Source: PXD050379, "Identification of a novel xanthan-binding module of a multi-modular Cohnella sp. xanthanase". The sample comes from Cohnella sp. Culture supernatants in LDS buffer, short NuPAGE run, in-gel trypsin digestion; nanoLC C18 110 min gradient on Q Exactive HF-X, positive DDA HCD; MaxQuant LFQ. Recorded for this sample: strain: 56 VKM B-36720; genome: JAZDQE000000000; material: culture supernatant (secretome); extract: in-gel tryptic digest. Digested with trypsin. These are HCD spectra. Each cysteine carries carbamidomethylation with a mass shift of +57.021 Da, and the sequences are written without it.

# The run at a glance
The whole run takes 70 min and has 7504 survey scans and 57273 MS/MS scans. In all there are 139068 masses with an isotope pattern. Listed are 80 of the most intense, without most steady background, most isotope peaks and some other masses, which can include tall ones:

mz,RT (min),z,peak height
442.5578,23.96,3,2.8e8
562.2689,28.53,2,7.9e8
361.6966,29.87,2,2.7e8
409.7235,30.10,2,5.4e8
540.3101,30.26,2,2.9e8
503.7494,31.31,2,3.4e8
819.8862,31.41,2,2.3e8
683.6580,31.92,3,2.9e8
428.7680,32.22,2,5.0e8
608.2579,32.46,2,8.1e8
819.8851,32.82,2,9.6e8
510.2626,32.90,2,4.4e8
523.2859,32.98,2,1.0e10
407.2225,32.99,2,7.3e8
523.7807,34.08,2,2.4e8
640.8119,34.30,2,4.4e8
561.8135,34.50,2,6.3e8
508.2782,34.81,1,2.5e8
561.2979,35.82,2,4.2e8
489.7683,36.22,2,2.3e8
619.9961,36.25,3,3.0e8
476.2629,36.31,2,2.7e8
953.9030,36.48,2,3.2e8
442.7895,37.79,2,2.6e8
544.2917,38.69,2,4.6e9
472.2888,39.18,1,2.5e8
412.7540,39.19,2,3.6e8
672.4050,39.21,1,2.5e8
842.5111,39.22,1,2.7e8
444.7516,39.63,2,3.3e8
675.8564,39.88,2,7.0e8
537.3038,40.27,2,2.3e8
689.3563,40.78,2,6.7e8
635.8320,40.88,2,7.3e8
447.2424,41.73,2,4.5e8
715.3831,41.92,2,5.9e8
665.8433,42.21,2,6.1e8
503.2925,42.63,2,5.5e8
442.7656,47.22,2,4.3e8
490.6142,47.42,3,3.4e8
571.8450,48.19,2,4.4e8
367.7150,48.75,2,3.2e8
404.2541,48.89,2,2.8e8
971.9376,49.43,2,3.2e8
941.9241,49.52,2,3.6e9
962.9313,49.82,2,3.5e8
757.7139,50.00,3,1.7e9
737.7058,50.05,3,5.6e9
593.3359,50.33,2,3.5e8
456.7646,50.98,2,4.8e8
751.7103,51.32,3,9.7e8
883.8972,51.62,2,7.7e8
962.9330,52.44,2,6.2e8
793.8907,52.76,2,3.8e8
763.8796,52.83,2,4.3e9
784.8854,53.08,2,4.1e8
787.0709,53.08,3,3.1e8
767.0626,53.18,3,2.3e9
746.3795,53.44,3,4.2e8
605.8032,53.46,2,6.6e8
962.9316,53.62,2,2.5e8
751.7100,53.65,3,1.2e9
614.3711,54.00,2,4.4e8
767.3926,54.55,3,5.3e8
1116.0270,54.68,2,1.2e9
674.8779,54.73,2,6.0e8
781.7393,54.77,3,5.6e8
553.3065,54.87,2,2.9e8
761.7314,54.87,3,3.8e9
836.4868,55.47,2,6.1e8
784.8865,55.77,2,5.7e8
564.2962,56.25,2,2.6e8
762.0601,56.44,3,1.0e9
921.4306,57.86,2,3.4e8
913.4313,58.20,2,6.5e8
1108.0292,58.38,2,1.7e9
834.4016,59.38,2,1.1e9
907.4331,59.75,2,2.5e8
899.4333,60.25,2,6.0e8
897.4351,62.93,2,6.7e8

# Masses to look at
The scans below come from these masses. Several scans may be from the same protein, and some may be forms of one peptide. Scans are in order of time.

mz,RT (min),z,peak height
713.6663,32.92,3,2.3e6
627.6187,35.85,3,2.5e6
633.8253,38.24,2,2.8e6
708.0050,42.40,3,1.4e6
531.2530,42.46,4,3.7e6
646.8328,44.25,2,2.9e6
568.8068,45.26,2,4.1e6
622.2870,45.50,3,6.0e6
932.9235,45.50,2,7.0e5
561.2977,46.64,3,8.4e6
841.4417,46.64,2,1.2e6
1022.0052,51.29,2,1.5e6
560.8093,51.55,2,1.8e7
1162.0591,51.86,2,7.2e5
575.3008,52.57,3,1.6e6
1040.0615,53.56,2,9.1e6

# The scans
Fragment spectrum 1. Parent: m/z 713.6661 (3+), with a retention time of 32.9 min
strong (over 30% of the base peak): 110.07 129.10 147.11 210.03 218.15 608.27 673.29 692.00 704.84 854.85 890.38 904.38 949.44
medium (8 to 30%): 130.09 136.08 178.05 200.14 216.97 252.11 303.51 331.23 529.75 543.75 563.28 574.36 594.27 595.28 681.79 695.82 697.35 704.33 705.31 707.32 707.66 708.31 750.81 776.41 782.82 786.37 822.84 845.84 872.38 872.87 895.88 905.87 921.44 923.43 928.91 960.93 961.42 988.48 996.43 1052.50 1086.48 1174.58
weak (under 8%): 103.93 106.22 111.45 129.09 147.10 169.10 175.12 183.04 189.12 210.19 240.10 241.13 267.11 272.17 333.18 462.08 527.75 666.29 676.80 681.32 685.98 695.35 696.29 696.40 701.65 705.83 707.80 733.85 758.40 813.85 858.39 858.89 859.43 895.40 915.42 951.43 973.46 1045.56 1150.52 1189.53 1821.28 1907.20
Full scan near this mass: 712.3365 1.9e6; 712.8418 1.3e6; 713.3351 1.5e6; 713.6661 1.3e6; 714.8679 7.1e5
Suggested sequence: TREGNDLYHEM(ox)SDSGVIAK with an M+1 precursor
Confidence in the match: high, 99%
Could also be: none in contention
Protein: ATP synthase subunit beta (atpD, A0ABT6TWT1, Cohnella hashimotonis)
Ions assigned:
692.00,precursor-CH4SO+++
904.38,b16++
854.85,b15++
218.15,y2
147.11,y1
129.10,y1-H2O
949.44,b8
110.07,imm. H
673.29,b6
608.27,b10++
543.75,b9++
707.66,precursor-NH3+++
130.09,y1-NH3
595.28,y11++
331.23,y3
782.82,b13++
845.84,b15-H2O++
960.93,b17++
574.36,y6
1052.50,y10
786.37,b7
776.41,y8
681.79,b11++
707.32,precursor-H2O+++
136.08,imm. Y
1086.48,b9
200.14,y2-H2O
923.43,y9
921.44,a8
996.43,b18++
895.88,b16-NH3++
758.40,y8-H2O
241.13,b2-NH3
676.80,y12++
267.11,int HE

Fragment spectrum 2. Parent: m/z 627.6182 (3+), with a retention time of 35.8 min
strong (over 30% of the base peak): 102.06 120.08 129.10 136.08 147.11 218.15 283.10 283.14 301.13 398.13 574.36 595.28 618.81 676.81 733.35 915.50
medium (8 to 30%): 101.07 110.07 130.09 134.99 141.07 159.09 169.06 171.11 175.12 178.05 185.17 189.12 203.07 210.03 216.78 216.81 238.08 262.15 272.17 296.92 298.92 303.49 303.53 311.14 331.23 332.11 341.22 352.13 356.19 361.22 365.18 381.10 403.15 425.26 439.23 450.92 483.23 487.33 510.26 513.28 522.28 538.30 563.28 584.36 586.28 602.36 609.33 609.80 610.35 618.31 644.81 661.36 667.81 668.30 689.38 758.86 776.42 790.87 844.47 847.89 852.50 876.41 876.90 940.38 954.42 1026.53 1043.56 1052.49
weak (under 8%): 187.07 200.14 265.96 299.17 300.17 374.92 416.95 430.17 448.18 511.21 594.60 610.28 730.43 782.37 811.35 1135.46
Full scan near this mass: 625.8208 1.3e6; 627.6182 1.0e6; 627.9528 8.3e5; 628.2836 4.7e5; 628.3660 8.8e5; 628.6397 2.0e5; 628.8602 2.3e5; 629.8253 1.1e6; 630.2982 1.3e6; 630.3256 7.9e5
Suggested sequence: EGNDLYHEM(ox)SDSGVIAK
Confidence in the match: high, 99%
Could also be: none in contention
Protein: ATP synthase subunit beta (atpD, A0ABT6TWT1, Cohnella hashimotonis)
Ions assigned:
398.13,b4-H2O
676.81,y12++
595.28,y11++
283.10,b3-H2O
129.10,y1-H2O
218.15,y2
136.08,imm. Y
147.11,y1
733.35,y13++
102.06,a1
574.36,y6
301.13,int YH
776.42,y8
169.06,b2-H2O
130.09,y1-NH3
790.87,y14++
110.07,imm. H
667.81,y12-H2O++
563.28,y11-CH4SO++
1052.49,y10
203.07,int SD
689.38,y7
331.23,y3
341.22,int GVIA
487.33,y5
644.81,y12-CH4SO++
586.28,y11-H2O++
940.38,b8-H2O
668.30,y12-NH3++
847.89,y15++
200.14,y2-H2O
811.35,b7-H2O
430.17,int YHE
187.07,b2
511.21,b5-H2O

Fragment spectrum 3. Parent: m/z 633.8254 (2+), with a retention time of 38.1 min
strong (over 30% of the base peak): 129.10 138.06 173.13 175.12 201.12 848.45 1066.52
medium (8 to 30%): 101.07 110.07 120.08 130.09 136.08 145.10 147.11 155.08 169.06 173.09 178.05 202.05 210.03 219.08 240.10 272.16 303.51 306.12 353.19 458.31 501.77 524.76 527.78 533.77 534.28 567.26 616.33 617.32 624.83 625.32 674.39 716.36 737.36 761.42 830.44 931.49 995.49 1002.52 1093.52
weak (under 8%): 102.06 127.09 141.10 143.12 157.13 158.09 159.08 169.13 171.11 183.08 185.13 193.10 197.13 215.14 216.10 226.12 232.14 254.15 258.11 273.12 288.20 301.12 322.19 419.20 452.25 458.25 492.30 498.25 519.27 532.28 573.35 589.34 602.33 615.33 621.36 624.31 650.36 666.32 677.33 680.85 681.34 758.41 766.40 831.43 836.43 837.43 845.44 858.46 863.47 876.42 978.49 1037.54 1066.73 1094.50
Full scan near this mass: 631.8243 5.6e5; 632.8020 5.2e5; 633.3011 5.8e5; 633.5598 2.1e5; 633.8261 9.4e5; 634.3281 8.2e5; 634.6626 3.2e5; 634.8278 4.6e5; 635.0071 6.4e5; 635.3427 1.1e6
Suggested sequence: TVAM(ox)SSTDGLIR
Confidence in the match: high, 99%
Could also be: none in contention
Protein: ATP synthase subunit beta (atpD, A0ABT6TWT1, Cohnella hashimotonis)
Ions assigned:
173.13,a2
848.45,y8
201.12,b2
1066.52,y10
175.12,y1
761.42,y7
272.16,b3
1002.52,y10-CH4SO
219.08,int AM(ox)
995.49,y9
458.31,y4
674.39,y6
501.77,y10-CH4SO++
524.76,y10-H2O++
625.32,precursor-NH3++
533.77,y10++
931.49,y9-CH4SO
830.44,y8-H2O
498.25,y9++
171.11,int VA
158.09,y1-NH3
419.20,b4
831.43,y8-NH3
254.15,b3-H2O
143.12,int VA-CO
288.20,y2

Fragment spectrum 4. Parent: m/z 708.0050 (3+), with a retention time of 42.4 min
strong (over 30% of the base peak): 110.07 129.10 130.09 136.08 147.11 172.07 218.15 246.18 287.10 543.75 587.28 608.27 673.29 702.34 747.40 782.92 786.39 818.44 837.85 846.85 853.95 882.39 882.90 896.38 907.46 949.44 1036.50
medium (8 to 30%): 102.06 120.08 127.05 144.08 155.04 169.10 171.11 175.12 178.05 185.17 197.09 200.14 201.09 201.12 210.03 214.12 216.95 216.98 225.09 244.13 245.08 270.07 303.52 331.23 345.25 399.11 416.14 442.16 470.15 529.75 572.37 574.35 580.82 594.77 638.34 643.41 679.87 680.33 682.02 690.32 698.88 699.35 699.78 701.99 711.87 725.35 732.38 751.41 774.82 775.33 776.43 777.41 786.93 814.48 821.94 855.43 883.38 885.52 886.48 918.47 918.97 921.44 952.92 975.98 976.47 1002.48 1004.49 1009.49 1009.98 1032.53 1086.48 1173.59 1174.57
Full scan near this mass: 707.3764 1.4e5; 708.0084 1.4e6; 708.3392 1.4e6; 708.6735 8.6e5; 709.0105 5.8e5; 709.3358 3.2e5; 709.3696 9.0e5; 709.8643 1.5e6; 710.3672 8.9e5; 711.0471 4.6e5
Compared with scan 2, this peptide measures about 241.16 Da heavier. Shared peaks include that scan's y1, y2, y3, y6 and y8.
Suggested sequence: TREGNDLYHEMSDSGVIAK
Confidence in the match: high, 99%
Could also be: none in contention
Protein: ATP synthase subunit beta (atpD, A0ABT6TWT1, Cohnella hashimotonis)
Ions assigned:
110.07,imm. H
896.38,b16++
846.85,b15++
949.44,b8
129.10,y1-H2O
218.15,y2
608.27,b10++
147.11,y1
587.28,y11++
172.07,int GN
673.29,b6
543.75,b9++
136.08,imm. Y
702.34,precursor-NH3+++
1036.50,y10
907.46,y9
837.85,b15-H2O++
130.09,y1-NH3
786.39,b7
287.10,int GND
776.43,y8
331.23,y3
701.99,precursor-H2O+++
774.82,b13++
574.35,y6
952.92,b17++
416.14,int EGND
144.08,int GN-CO
921.44,a8
725.35,y13++
200.14,y2-H2O
102.06,imm. E
244.13,int SGV
201.12,y2-NH3

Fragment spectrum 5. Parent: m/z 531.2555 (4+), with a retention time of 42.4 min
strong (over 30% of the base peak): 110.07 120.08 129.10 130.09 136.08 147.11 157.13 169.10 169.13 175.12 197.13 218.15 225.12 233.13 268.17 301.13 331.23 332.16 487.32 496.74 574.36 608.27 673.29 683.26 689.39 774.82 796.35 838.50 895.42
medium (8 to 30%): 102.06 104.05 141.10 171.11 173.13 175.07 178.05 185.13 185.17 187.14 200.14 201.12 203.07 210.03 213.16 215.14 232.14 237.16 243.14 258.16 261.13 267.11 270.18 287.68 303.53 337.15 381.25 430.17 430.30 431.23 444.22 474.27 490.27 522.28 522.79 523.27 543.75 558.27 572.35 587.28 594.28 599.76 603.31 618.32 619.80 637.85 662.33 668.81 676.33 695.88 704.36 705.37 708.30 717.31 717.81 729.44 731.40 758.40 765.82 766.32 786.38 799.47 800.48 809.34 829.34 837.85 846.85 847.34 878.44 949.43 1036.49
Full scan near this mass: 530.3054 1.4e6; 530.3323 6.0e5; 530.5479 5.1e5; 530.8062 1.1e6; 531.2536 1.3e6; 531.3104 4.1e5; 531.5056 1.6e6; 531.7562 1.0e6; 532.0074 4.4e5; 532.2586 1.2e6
Same neutral mass as scan 4, at another charge and at about the same time. Shared peaks include that scan's b13++, b15++, y1, y2, y3, y6, y10 and y11++.
Suggested sequence: TREGNDLYHEMSDSGVIAK
Confidence in the match: high, 99%
Could also be: none in contention
Protein: ATP synthase subunit beta (atpD, A0ABT6TWT1, Cohnella hashimotonis)
Ions assigned:
331.23,y3
608.27,b10++
218.15,y2
129.10,y1-H2O
147.11,y1
673.29,b6
110.07,imm. H
487.32,y5
136.08,imm. Y
774.82,b13++
574.36,y6
157.13,int IA-CO
301.13,int YH
130.09,y1-NH3
689.39,y7
185.13,int IA
337.15,b6++
949.43,b8
543.75,b9++
430.30,y4
846.85,b15++
837.85,b15-H2O++
201.12,y2-NH3
102.06,imm. E
599.76,b10-NH3++
708.30,b12-H2O++
430.17,int YHE
668.81,y12++
185.17,int VI-CO
558.27,b5
104.05,imm. M
717.81,b12++ isotope
766.32,b13-NH3++
213.16,int VI
200.14,y2-H2O
758.40,y8-H2O
203.07,int SD
587.28,y11++
809.34,b14-H2O++
270.18,int GVI
444.22,b4
786.38,b7
765.82,b13-H2O++
175.07,int SD-CO
717.31,b12++
267.11,int HE
258.16,b2
1036.49,y10
287.68,y6++

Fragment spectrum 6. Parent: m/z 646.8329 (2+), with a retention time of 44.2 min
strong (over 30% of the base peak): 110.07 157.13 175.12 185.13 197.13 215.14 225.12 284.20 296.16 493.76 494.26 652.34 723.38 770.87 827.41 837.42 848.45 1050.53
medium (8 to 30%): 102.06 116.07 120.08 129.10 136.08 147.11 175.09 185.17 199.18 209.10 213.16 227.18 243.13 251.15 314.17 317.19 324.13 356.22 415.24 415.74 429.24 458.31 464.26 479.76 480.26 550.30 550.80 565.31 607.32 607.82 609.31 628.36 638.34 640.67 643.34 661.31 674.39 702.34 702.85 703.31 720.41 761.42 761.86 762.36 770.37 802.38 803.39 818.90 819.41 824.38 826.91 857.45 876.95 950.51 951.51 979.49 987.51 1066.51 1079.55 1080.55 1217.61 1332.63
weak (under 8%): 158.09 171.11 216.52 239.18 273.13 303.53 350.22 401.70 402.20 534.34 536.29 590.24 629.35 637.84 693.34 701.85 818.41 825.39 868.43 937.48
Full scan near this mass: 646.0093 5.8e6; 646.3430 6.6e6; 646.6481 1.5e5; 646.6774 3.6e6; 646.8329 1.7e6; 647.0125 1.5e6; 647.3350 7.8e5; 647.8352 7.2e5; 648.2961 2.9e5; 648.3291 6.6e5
Relative to scan 3, this peptide measures about 26.02 Da heavier. Recurring here: scan 3's y1, y4, y6, y7 and y8.
Suggested sequence: (ac)-TVAMSSTDGLIR
Confidence in the match: medium, 70%
Could also be: none in contention
Protein: ATP synthase subunit beta (atpD, A0ABT6TWT1, Cohnella hashimotonis), if the peptide is right
Ions assigned:
1050.53,y10
225.12,b2-H2O
848.45,y8
284.20,int GLI
296.16,b3-H2O
215.14,a2
175.12,y1
979.49,y9
761.42,y7
243.13,b2
458.31,y4
314.17,b3
674.39,y6
116.07,a1
158.09,y1-NH3

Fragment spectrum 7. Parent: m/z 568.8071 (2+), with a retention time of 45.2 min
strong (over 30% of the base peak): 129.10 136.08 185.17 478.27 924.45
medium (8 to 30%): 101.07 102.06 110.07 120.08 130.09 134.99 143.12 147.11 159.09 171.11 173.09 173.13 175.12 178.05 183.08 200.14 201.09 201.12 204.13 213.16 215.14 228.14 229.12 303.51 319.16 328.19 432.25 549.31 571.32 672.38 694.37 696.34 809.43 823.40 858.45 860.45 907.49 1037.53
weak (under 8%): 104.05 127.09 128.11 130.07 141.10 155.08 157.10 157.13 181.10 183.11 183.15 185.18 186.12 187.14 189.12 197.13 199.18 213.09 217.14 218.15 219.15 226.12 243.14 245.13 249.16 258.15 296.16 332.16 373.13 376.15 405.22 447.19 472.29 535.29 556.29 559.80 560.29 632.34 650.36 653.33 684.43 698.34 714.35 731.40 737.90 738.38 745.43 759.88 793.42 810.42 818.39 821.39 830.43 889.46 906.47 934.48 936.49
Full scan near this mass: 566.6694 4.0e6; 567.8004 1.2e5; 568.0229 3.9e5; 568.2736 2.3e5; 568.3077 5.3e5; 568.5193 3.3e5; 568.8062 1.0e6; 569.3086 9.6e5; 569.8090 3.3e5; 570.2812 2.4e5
Suggested sequence: VIDLM(ox)APYAK
Confidence in the match: high, 99%
Could also be: none in contention
Protein: ATP synthase subunit beta (atpD, A0ABT6TWT1, Cohnella hashimotonis)
Ions assigned:
185.17,a2
924.45,y8
129.10,y1-H2O
136.08,imm. Y
478.27,y4
860.45,y8-CH4SO
213.16,b2
201.12,y2-NH3
147.11,y1
696.34,y6
130.09,y1-NH3
549.31,y5
328.19,b3
809.43,y7
200.14,y2-H2O
1037.53,y9
332.16,int APY
559.80,precursor-H2O++
104.05,imm. M
745.43,y7-CH4SO
218.15,y2
447.19,int DLM(ox)A
560.29,precursor-NH3++
632.34,y6-CH4SO
405.22,y7++
738.38,b7-H2O

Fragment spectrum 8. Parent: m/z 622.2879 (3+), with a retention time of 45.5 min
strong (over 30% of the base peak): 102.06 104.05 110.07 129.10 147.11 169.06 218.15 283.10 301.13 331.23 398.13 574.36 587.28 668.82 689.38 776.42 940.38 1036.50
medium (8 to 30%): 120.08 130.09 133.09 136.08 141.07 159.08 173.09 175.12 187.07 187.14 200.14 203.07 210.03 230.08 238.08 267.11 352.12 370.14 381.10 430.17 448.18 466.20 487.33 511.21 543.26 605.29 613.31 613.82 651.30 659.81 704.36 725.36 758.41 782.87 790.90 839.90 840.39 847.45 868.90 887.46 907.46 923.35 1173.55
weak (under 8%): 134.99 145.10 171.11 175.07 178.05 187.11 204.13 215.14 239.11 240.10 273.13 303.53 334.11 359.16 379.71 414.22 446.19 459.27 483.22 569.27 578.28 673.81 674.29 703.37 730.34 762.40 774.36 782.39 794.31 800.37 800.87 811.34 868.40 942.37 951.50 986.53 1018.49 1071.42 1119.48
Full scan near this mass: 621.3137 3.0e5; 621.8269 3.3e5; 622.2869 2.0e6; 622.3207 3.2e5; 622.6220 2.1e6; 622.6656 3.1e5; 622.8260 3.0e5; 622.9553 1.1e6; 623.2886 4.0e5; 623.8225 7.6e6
Relative to scan 2, the neutral mass is about 15.99 Da lighter. The peaks in common include that scan's b2, y1, y2, y3, y5, y6, y7 and y8. Moved by the same mass, divided by the ion's charge: scan 2's y10 to 1036.50, y11++ to 587.28, y12++ to 668.82, y13++ to 725.36, y14++ to 782.87.
Suggested sequence: EGNDLYHEMSDSGVIAK
Confidence in the match: high, 99%
Could also be: none in contention
Protein: ATP synthase subunit beta (atpD, A0ABT6TWT1, Cohnella hashimotonis)
Ions assigned:
398.13,b4-H2O
283.10,b3-H2O
587.28,y11++
776.42,y8
668.82,y12++
574.36,y6
218.15,y2
129.10,y1-H2O
301.13,int YH
940.38,b8-H2O
689.38,y7
169.06,b2-H2O
1036.50,y10
102.06,a1
110.07,imm. H
147.11,y1
331.23,y3
104.05,imm. M
907.46,y9
782.87,y14++
430.17,int YHE
725.36,y13++
487.33,y5
136.08,imm. Y
758.41,y8-H2O
187.07,b2
130.09,y1-NH3
267.11,int HE
200.14,y2-H2O
659.81,y12-H2O++
868.90,y16++ isotope
230.08,int ND
543.26,int LYHE
511.21,b5-H2O
840.39,y15++ isotope
203.07,int SD
1173.55,y11
159.08,a2
839.90,y15++
868.40,y16++
359.16,int DSGV
811.34,b7-H2O
273.13,int YH-CO
1071.42,b9-H2O
175.07,int SD-CO
414.22,int LYH
1018.49,y10-H2O
379.71,y8-H2O++
774.36,y14-NH3++
578.28,y11-H2O++
239.11,int HE-CO

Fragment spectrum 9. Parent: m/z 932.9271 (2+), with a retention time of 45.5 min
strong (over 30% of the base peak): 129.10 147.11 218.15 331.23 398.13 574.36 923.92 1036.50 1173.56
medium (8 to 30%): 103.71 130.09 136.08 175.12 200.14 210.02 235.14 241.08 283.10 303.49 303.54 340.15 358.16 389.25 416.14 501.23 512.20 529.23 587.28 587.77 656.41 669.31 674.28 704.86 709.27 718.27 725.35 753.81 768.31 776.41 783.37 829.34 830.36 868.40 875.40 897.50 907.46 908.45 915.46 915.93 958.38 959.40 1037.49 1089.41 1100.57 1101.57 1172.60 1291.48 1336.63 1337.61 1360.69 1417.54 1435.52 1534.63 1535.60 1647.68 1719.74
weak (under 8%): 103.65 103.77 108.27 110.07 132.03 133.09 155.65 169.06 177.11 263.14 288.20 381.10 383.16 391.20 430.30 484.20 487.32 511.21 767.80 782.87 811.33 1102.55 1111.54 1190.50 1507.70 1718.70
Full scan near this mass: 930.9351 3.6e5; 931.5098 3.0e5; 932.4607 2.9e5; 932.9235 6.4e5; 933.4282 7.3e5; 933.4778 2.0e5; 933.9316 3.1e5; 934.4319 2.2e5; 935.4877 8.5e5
Same neutral mass as scan 8, in a different charge state and at about the same time. The peaks in common include that scan's y8, y9, y10, y11, y11++, y13++, y14++ and y16++.
Suggested sequence: EGNDLYHEMSDSGVIAK
Confidence in the match: high, 99%
Could also be: none in contention
Protein: ATP synthase subunit beta (atpD, A0ABT6TWT1, Cohnella hashimotonis)
Ions assigned:
923.92,precursor-H2O++
218.15,y2
1173.56,y11
331.23,y3
147.11,y1
129.10,y1-H2O
1036.50,y10
398.13,b4-H2O
574.36,y6
829.34,b7
907.46,y9
1534.63,b14
1336.63,y12
130.09,y1-NH3
958.38,b8
1291.48,b11
718.27,b13++
709.27,b13-H2O++
587.28,y11++
725.35,y13++
501.23,a5
1435.52,b13
776.41,y8
529.23,b5
416.14,b4
136.08,imm. Y
283.10,b3-H2O
868.40,y16++
1647.68,b15
1417.54,b13-H2O
674.28,b6-H2O
200.14,y2-H2O
512.20,b5-NH3
783.37,y14++ isotope
110.07,imm. H
1718.70,b16
511.21,b5-H2O
430.30,y4
811.33,b7-H2O
767.80,b14++
782.87,y14++
487.32,y5
169.06,b2-H2O

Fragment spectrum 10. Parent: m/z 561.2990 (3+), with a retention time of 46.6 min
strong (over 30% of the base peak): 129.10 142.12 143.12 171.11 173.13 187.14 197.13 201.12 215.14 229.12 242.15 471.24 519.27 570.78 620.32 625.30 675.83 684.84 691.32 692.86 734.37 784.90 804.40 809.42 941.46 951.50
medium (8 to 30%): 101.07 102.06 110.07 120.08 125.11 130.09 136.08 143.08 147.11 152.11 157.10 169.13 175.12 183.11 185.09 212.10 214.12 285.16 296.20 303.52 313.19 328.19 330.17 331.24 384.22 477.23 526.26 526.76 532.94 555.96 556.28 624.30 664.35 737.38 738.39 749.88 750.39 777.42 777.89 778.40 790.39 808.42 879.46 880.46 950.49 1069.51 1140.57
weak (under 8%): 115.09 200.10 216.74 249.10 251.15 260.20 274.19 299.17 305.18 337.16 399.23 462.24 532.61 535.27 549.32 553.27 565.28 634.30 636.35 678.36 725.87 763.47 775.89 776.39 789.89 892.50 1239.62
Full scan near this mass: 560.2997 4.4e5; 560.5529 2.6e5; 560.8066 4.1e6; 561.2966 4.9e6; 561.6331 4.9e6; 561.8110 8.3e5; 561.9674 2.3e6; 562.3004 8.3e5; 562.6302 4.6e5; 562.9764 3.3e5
Suggested sequence: LTVEVAQHLGDNMVR
Confidence in the match: high, 99%
Could also be: none in contention
Protein: ATP synthase subunit beta (atpD, A0ABT6TWT1, Cohnella hashimotonis)
Ions assigned:
187.14,a2
734.37,y13++
691.32,y6
215.14,b2
684.84,y12++
620.32,y11++
143.12,int VA-CO
171.11,int VA
804.40,y7
941.46,y8
229.12,int VE
201.12,int TV
784.90,y14++
570.78,y10++
471.24,y8++
197.13,b2-H2O
519.27,y4
173.13,int TV-CO
675.83,y12-H2O++
110.07,imm. H
175.12,y1
296.20,b3-H2O
1140.57,y10
526.76,y9-NH3++
330.17,int TVE
328.19,int VEV
526.26,y9-H2O++
101.07,imm. Q
102.06,imm. E
183.11,int TV-H2O
725.87,y13-NH3++
337.16,y6-H2O++
399.23,int VEVA
535.27,y9++
634.30,y5
776.39,y14-NH3++
200.10,int AQ
299.17,int VAQ
775.89,y14-H2O++
274.19,y2
251.15,int HL

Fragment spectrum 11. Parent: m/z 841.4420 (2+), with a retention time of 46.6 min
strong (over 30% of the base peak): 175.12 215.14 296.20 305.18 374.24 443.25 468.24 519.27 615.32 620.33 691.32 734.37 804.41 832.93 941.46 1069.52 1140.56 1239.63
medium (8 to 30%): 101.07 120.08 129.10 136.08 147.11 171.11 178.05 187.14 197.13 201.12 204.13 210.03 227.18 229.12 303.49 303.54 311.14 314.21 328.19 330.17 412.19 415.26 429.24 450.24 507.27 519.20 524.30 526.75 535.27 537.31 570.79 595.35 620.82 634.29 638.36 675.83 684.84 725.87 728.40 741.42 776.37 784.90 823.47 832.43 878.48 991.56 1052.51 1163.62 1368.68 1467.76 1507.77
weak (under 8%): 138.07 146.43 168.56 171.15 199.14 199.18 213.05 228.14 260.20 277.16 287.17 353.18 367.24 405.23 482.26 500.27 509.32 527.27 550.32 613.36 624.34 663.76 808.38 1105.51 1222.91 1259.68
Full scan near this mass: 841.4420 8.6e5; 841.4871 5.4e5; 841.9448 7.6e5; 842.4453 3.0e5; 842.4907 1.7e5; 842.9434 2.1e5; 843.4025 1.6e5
Same neutral mass as scan 10, in a different charge state and at about the same time. The peaks in common include that scan's y7, y8, y9++, y10, y10++, y12++, y13++ and y14++.
Suggested sequence: LTVEVAQHLGDNMVR
Confidence in the match: high, 99%
Could also be: none in contention
Protein: ATP synthase subunit beta (atpD, A0ABT6TWT1, Cohnella hashimotonis)
Ions assigned:
1140.56,y10
941.46,y8
691.32,y6
804.41,y7
832.93,precursor-NH3++
443.25,b4
1069.52,y9
734.37,y13++
519.27,y4
1239.63,y11
296.20,b3-H2O
175.12,y1
215.14,b2
784.90,y14++
684.84,y12++
1368.68,y12
991.56,b9
832.43,precursor-H2O++
878.48,b8
1163.62,b11
229.12,int VE
1052.51,y9-NH3
570.79,y10++
197.13,b2-H2O
526.75,y9-NH3++
201.12,int TV
187.14,a2
741.42,b7
1467.76,y13
415.26,a4
330.17,int TVE
725.87,y13-NH3++
314.21,b3
675.83,y12-H2O++
535.27,y9++
524.30,b5-H2O
595.35,b6-H2O
634.29,y5
171.11,int VA
1507.77,b14
101.07,imm. Q
328.19,int VEV
776.37,y14-NH3++
613.36,b6
405.23,y3

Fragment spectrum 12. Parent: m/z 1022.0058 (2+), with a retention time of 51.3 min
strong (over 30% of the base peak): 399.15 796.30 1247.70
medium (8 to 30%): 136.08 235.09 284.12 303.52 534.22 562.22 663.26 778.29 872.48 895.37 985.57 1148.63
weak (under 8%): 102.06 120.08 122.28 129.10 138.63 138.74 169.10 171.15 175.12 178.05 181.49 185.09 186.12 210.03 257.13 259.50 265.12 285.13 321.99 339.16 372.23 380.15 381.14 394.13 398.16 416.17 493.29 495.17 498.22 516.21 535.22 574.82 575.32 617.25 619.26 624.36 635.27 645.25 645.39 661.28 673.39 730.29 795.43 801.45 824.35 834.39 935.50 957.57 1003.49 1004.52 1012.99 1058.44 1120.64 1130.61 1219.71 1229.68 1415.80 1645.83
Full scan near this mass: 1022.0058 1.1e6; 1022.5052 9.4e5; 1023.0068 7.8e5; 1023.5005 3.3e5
Suggested sequence: KGSVTSIQAIYVPADDYTD
Confidence in the match: high, 99%
Could also be: none in contention
Protein: ATP synthase subunit beta (atpD, A0ABT6TWT1, Cohnella hashimotonis)
Ions assigned:
796.30,y7
1247.70,b12
399.15,int PADD
985.57,b10
1148.63,b11
562.22,int PADDY
663.26,int PADDYT
778.29,y7-H2O
136.08,imm. Y
895.37,y8
872.48,b9
284.12,int PAD
235.09,y2
673.39,b7
801.45,b8
1229.68,b12-H2O
495.17,y4-H2O
1012.99,precursor-H2O++
1219.71,a12
265.12,int YT
398.16,y3
169.10,b2-NH3
1058.44,y9
1130.61,b11-H2O
1645.83,b16
372.23,b4
380.15,y3-H2O
957.57,a10
574.82,b11++
1120.64,a11
1415.80,b14
394.13,int DDY
493.29,b10++
624.36,b12++
186.12,b2

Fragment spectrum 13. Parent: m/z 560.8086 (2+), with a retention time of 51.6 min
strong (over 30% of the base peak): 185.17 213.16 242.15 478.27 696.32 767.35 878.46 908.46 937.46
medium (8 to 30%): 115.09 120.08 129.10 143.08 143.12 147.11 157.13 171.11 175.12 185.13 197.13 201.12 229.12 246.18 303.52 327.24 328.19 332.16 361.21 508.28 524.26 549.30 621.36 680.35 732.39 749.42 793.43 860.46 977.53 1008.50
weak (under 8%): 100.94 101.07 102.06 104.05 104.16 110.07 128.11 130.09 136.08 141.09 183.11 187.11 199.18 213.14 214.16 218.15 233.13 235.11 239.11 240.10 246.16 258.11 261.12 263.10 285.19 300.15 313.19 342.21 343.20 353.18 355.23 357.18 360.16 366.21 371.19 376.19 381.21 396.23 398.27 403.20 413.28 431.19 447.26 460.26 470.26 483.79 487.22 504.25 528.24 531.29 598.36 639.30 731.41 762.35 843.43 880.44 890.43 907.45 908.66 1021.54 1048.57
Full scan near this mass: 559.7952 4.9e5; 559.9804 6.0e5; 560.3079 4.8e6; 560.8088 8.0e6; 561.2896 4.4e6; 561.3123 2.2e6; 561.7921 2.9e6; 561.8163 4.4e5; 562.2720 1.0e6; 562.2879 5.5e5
Relative to scan 7, this peptide measures about 16.00 Da lighter. The peaks in common include that scan's b2, b3, y1, y2, y4 and y5. Moved by the same mass: that scan's y6 to 680.35, y7 to 793.43, y8 to 908.46, y9 to 1021.54.
Suggested sequence: VIDLMAPYAK
Confidence in the match: high, 99%
Could also be: none in contention
Protein: ATP synthase subunit beta (atpD, A0ABT6TWT1, Cohnella hashimotonis)
Ions assigned:
185.17,a2
908.46,y8
478.27,y4
213.16,b2
328.19,b3
680.35,y6
549.30,y5
147.11,y1
201.12,y2-NH3
793.43,y7
129.10,y1-H2O
332.16,y6-NH3++
218.15,y2
130.09,y1-NH3
1021.54,y9
360.16,int DLM
136.08,imm. Y
342.21,int IDL
381.21,y3
403.20,int APYA
460.26,y4-H2O
431.19,int DLMA
104.05,imm. M

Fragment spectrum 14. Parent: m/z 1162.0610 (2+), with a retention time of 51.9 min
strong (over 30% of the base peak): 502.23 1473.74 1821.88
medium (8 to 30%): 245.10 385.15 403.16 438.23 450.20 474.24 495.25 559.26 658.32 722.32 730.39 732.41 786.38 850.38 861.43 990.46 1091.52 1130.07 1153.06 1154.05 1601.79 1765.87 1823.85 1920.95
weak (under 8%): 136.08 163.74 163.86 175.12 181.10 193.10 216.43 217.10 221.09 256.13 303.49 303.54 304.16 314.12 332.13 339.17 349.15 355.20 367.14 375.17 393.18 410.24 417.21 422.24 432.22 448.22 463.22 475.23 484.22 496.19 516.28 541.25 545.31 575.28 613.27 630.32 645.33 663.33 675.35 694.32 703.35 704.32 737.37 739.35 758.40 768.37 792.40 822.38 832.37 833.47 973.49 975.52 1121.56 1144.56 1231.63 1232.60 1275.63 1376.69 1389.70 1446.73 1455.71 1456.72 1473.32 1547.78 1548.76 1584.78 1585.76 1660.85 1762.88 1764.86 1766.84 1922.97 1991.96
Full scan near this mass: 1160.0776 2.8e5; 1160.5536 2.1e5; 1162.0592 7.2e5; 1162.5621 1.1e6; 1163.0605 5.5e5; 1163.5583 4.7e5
Suggested sequence: M(ox)PSAVGYQPTLATEMGQLQER
Confidence in the match: high, 99%
Could also be: none in contention
Protein: ATP synthase subunit beta (atpD, A0ABT6TWT1, Cohnella hashimotonis)
Ions assigned:
1473.74,y13
502.23,b5
1821.88,y16
850.38,b8
1601.79,y14
403.16,b4
1130.07,precursor-CH4SO++
786.38,b8-CH4SO
1091.52,y9
245.10,b2
474.24,a5
385.15,b4-H2O
722.32,b7
730.39,y6
559.26,b6
438.23,b5-CH4SO
990.46,y8
861.43,y7
1153.06,precursor-H2O++
658.32,b7-CH4SO
495.25,b6-CH4SO
1765.87,y15 isotope
1920.95,y17
1275.63,y11
175.12,y1
432.22,y3
1764.86,y15
1376.69,y12
332.13,b3
181.10,b2-CH4SO
545.31,y4
136.08,imm. Y
1584.78,y14-NH3
704.32,b7-H2O
355.20,int PSAV
314.12,b3-H2O
304.16,y2
1991.96,y18
217.10,a2
484.22,b5-H2O
339.17,b4-CH4SO
1456.72,y13-NH3
832.37,b8-H2O
737.37,y13++
1455.71,y13-H2O
375.17,a4
575.28,int PSAVGY
792.40,y14-H2O++
541.25,b6-H2O
221.09,int GY
256.13,int PSA
1232.60,b12
349.15,int GYQ
193.10,int GY-CO
822.38,a8
448.22,int VGYQ

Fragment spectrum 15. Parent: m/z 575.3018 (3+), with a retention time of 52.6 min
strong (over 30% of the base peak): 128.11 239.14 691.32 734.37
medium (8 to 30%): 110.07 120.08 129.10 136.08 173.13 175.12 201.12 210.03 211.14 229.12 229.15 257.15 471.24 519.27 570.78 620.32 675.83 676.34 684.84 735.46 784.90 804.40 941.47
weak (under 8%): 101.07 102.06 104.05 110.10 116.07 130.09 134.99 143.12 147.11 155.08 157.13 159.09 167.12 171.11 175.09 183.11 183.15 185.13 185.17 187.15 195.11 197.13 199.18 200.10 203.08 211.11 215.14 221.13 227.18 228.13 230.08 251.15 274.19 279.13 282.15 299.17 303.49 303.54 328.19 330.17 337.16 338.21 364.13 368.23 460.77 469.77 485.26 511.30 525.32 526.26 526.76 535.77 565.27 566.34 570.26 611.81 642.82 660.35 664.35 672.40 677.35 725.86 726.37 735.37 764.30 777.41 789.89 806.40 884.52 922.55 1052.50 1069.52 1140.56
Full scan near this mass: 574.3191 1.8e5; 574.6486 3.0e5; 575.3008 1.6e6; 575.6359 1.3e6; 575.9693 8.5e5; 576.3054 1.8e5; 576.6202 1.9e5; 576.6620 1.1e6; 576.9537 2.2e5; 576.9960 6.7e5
Compared with scan 10, the neutral mass is about 42.01 Da heavier. The peaks in common include that scan's y8, y8++, y10, y10++, y11++, y12++, y13++ and y14++. Moved by the same mass: scan 10's b2 to 257.15.
Suggested sequence: (ac)-LTVEVAQHLGDNMVR
Confidence in the match: medium, 80%
Could also be: none in contention
Protein: ATP synthase subunit beta (atpD, A0ABT6TWT1, Cohnella hashimotonis), if the peptide is right
Ions assigned:
128.11,a1
734.37,y13++
691.32,y6
239.14,b2-H2O
229.15,a2
684.84,y12++
804.40,y7
941.47,y8
257.15,b2
229.12,int VE
570.78,y10++
620.32,y11++
201.12,int TV
175.12,y1
110.07,imm. H
471.24,y8++
784.90,y14++
519.27,y4
173.13,int TV-CO
676.34,y12-H2O++ isotope
675.83,y12-H2O++
171.11,int VA
1140.56,y10
526.76,y9-NH3++
338.21,b3-H2O
526.26,y9-H2O++
143.12,int VA-CO
104.05,imm. M
1069.52,y9
328.19,int VEV
330.17,int TVE
101.07,imm. Q
102.06,imm. E
726.37,b13++ isotope
183.11,int TV-H2O
211.11,int VE-H2O
200.10,int AQ
230.08,int DN
1052.50,y9-NH3
337.16,y6-H2O++
725.86,b13++
299.17,int VAQ
251.15,int HL
485.26,b4
274.19,y2
611.81,y11-NH3++

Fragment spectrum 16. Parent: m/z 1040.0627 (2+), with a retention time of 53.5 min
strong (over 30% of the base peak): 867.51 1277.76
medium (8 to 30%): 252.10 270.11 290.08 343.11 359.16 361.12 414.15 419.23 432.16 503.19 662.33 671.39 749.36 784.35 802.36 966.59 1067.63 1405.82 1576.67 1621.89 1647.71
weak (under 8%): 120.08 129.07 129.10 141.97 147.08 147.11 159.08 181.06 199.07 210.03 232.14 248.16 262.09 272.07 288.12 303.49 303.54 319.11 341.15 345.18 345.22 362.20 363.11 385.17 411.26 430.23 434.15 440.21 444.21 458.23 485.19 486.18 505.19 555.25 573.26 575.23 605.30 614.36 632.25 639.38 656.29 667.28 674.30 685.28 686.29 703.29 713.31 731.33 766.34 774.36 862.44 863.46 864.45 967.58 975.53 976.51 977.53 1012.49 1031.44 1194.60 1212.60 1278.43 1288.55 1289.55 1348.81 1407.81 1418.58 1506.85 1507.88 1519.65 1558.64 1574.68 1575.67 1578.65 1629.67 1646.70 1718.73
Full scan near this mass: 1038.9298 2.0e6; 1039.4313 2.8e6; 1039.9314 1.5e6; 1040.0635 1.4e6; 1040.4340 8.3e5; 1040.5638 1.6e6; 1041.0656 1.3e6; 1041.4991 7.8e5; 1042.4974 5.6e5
Suggested sequence: GTEAVDTGAPITVPVGPATLGR
Confidence in the match: high, 99%
Could also be: none in contention
Protein: ATP synthase subunit beta (atpD, A0ABT6TWT1, Cohnella hashimotonis)
Ions assigned:
867.51,y9
1277.76,y13
784.35,b9-H2O
270.11,b3-H2O
802.36,b9
359.16,b4
1405.82,y15
1067.63,y11
671.39,y7
1621.89,y17
966.59,y10
458.23,b5
1348.81,y14
1506.85,y16
731.33,b8
288.12,b3
614.36,y6
440.21,b5-H2O
656.29,b7-H2O
232.14,y2
713.31,b8-H2O
1212.60,b13
674.30,b7
1194.60,b13-H2O
430.23,a5
555.25,b6-H2O
341.15,b4-H2O
159.08,b2
129.07,int GA
573.26,b6
1012.49,b11
639.38,y13++
345.22,y3
774.36,a9
411.26,int PITV

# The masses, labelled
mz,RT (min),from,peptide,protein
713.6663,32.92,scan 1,TREGNDLYHEM(ox)SDSGVIAK with an M+1 precursor,atpD
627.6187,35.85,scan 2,EGNDLYHEM(ox)SDSGVIAK,atpD
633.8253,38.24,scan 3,TVAM(ox)SSTDGLIR,atpD
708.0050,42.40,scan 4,TREGNDLYHEMSDSGVIAK,atpD
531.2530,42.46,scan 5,TREGNDLYHEMSDSGVIAK,atpD
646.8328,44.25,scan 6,(ac)-TVAMSSTDGLIR (uncertain),"atpD, if the peptide is right"
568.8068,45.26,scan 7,VIDLM(ox)APYAK,atpD
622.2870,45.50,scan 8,EGNDLYHEMSDSGVIAK,atpD
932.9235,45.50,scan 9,EGNDLYHEMSDSGVIAK,atpD
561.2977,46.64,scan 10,LTVEVAQHLGDNMVR,atpD
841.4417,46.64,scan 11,LTVEVAQHLGDNMVR,atpD
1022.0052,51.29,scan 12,KGSVTSIQAIYVPADDYTD,atpD
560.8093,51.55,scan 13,VIDLMAPYAK,atpD
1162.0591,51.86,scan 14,M(ox)PSAVGYQPTLATEMGQLQER,atpD
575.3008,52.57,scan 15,(ac)-LTVEVAQHLGDNMVR (uncertain),"atpD, if the peptide is right"
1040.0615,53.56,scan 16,GTEAVDTGAPITVPVGPATLGR,atpD

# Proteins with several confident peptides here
- Scans 1, 2, 3, 4, 5, 7, 8, 9, 10, 11, 12, 13, 14 and 16: 8 peptides of ATP synthase subunit beta (atpD, A0ABT6TWT1, Cohnella hashimotonis). These scans cover residues 42-90, 136-145, 187-205, 266-286 and 292-310 of its 468 residues. Scans 6 and 15 may belong here too.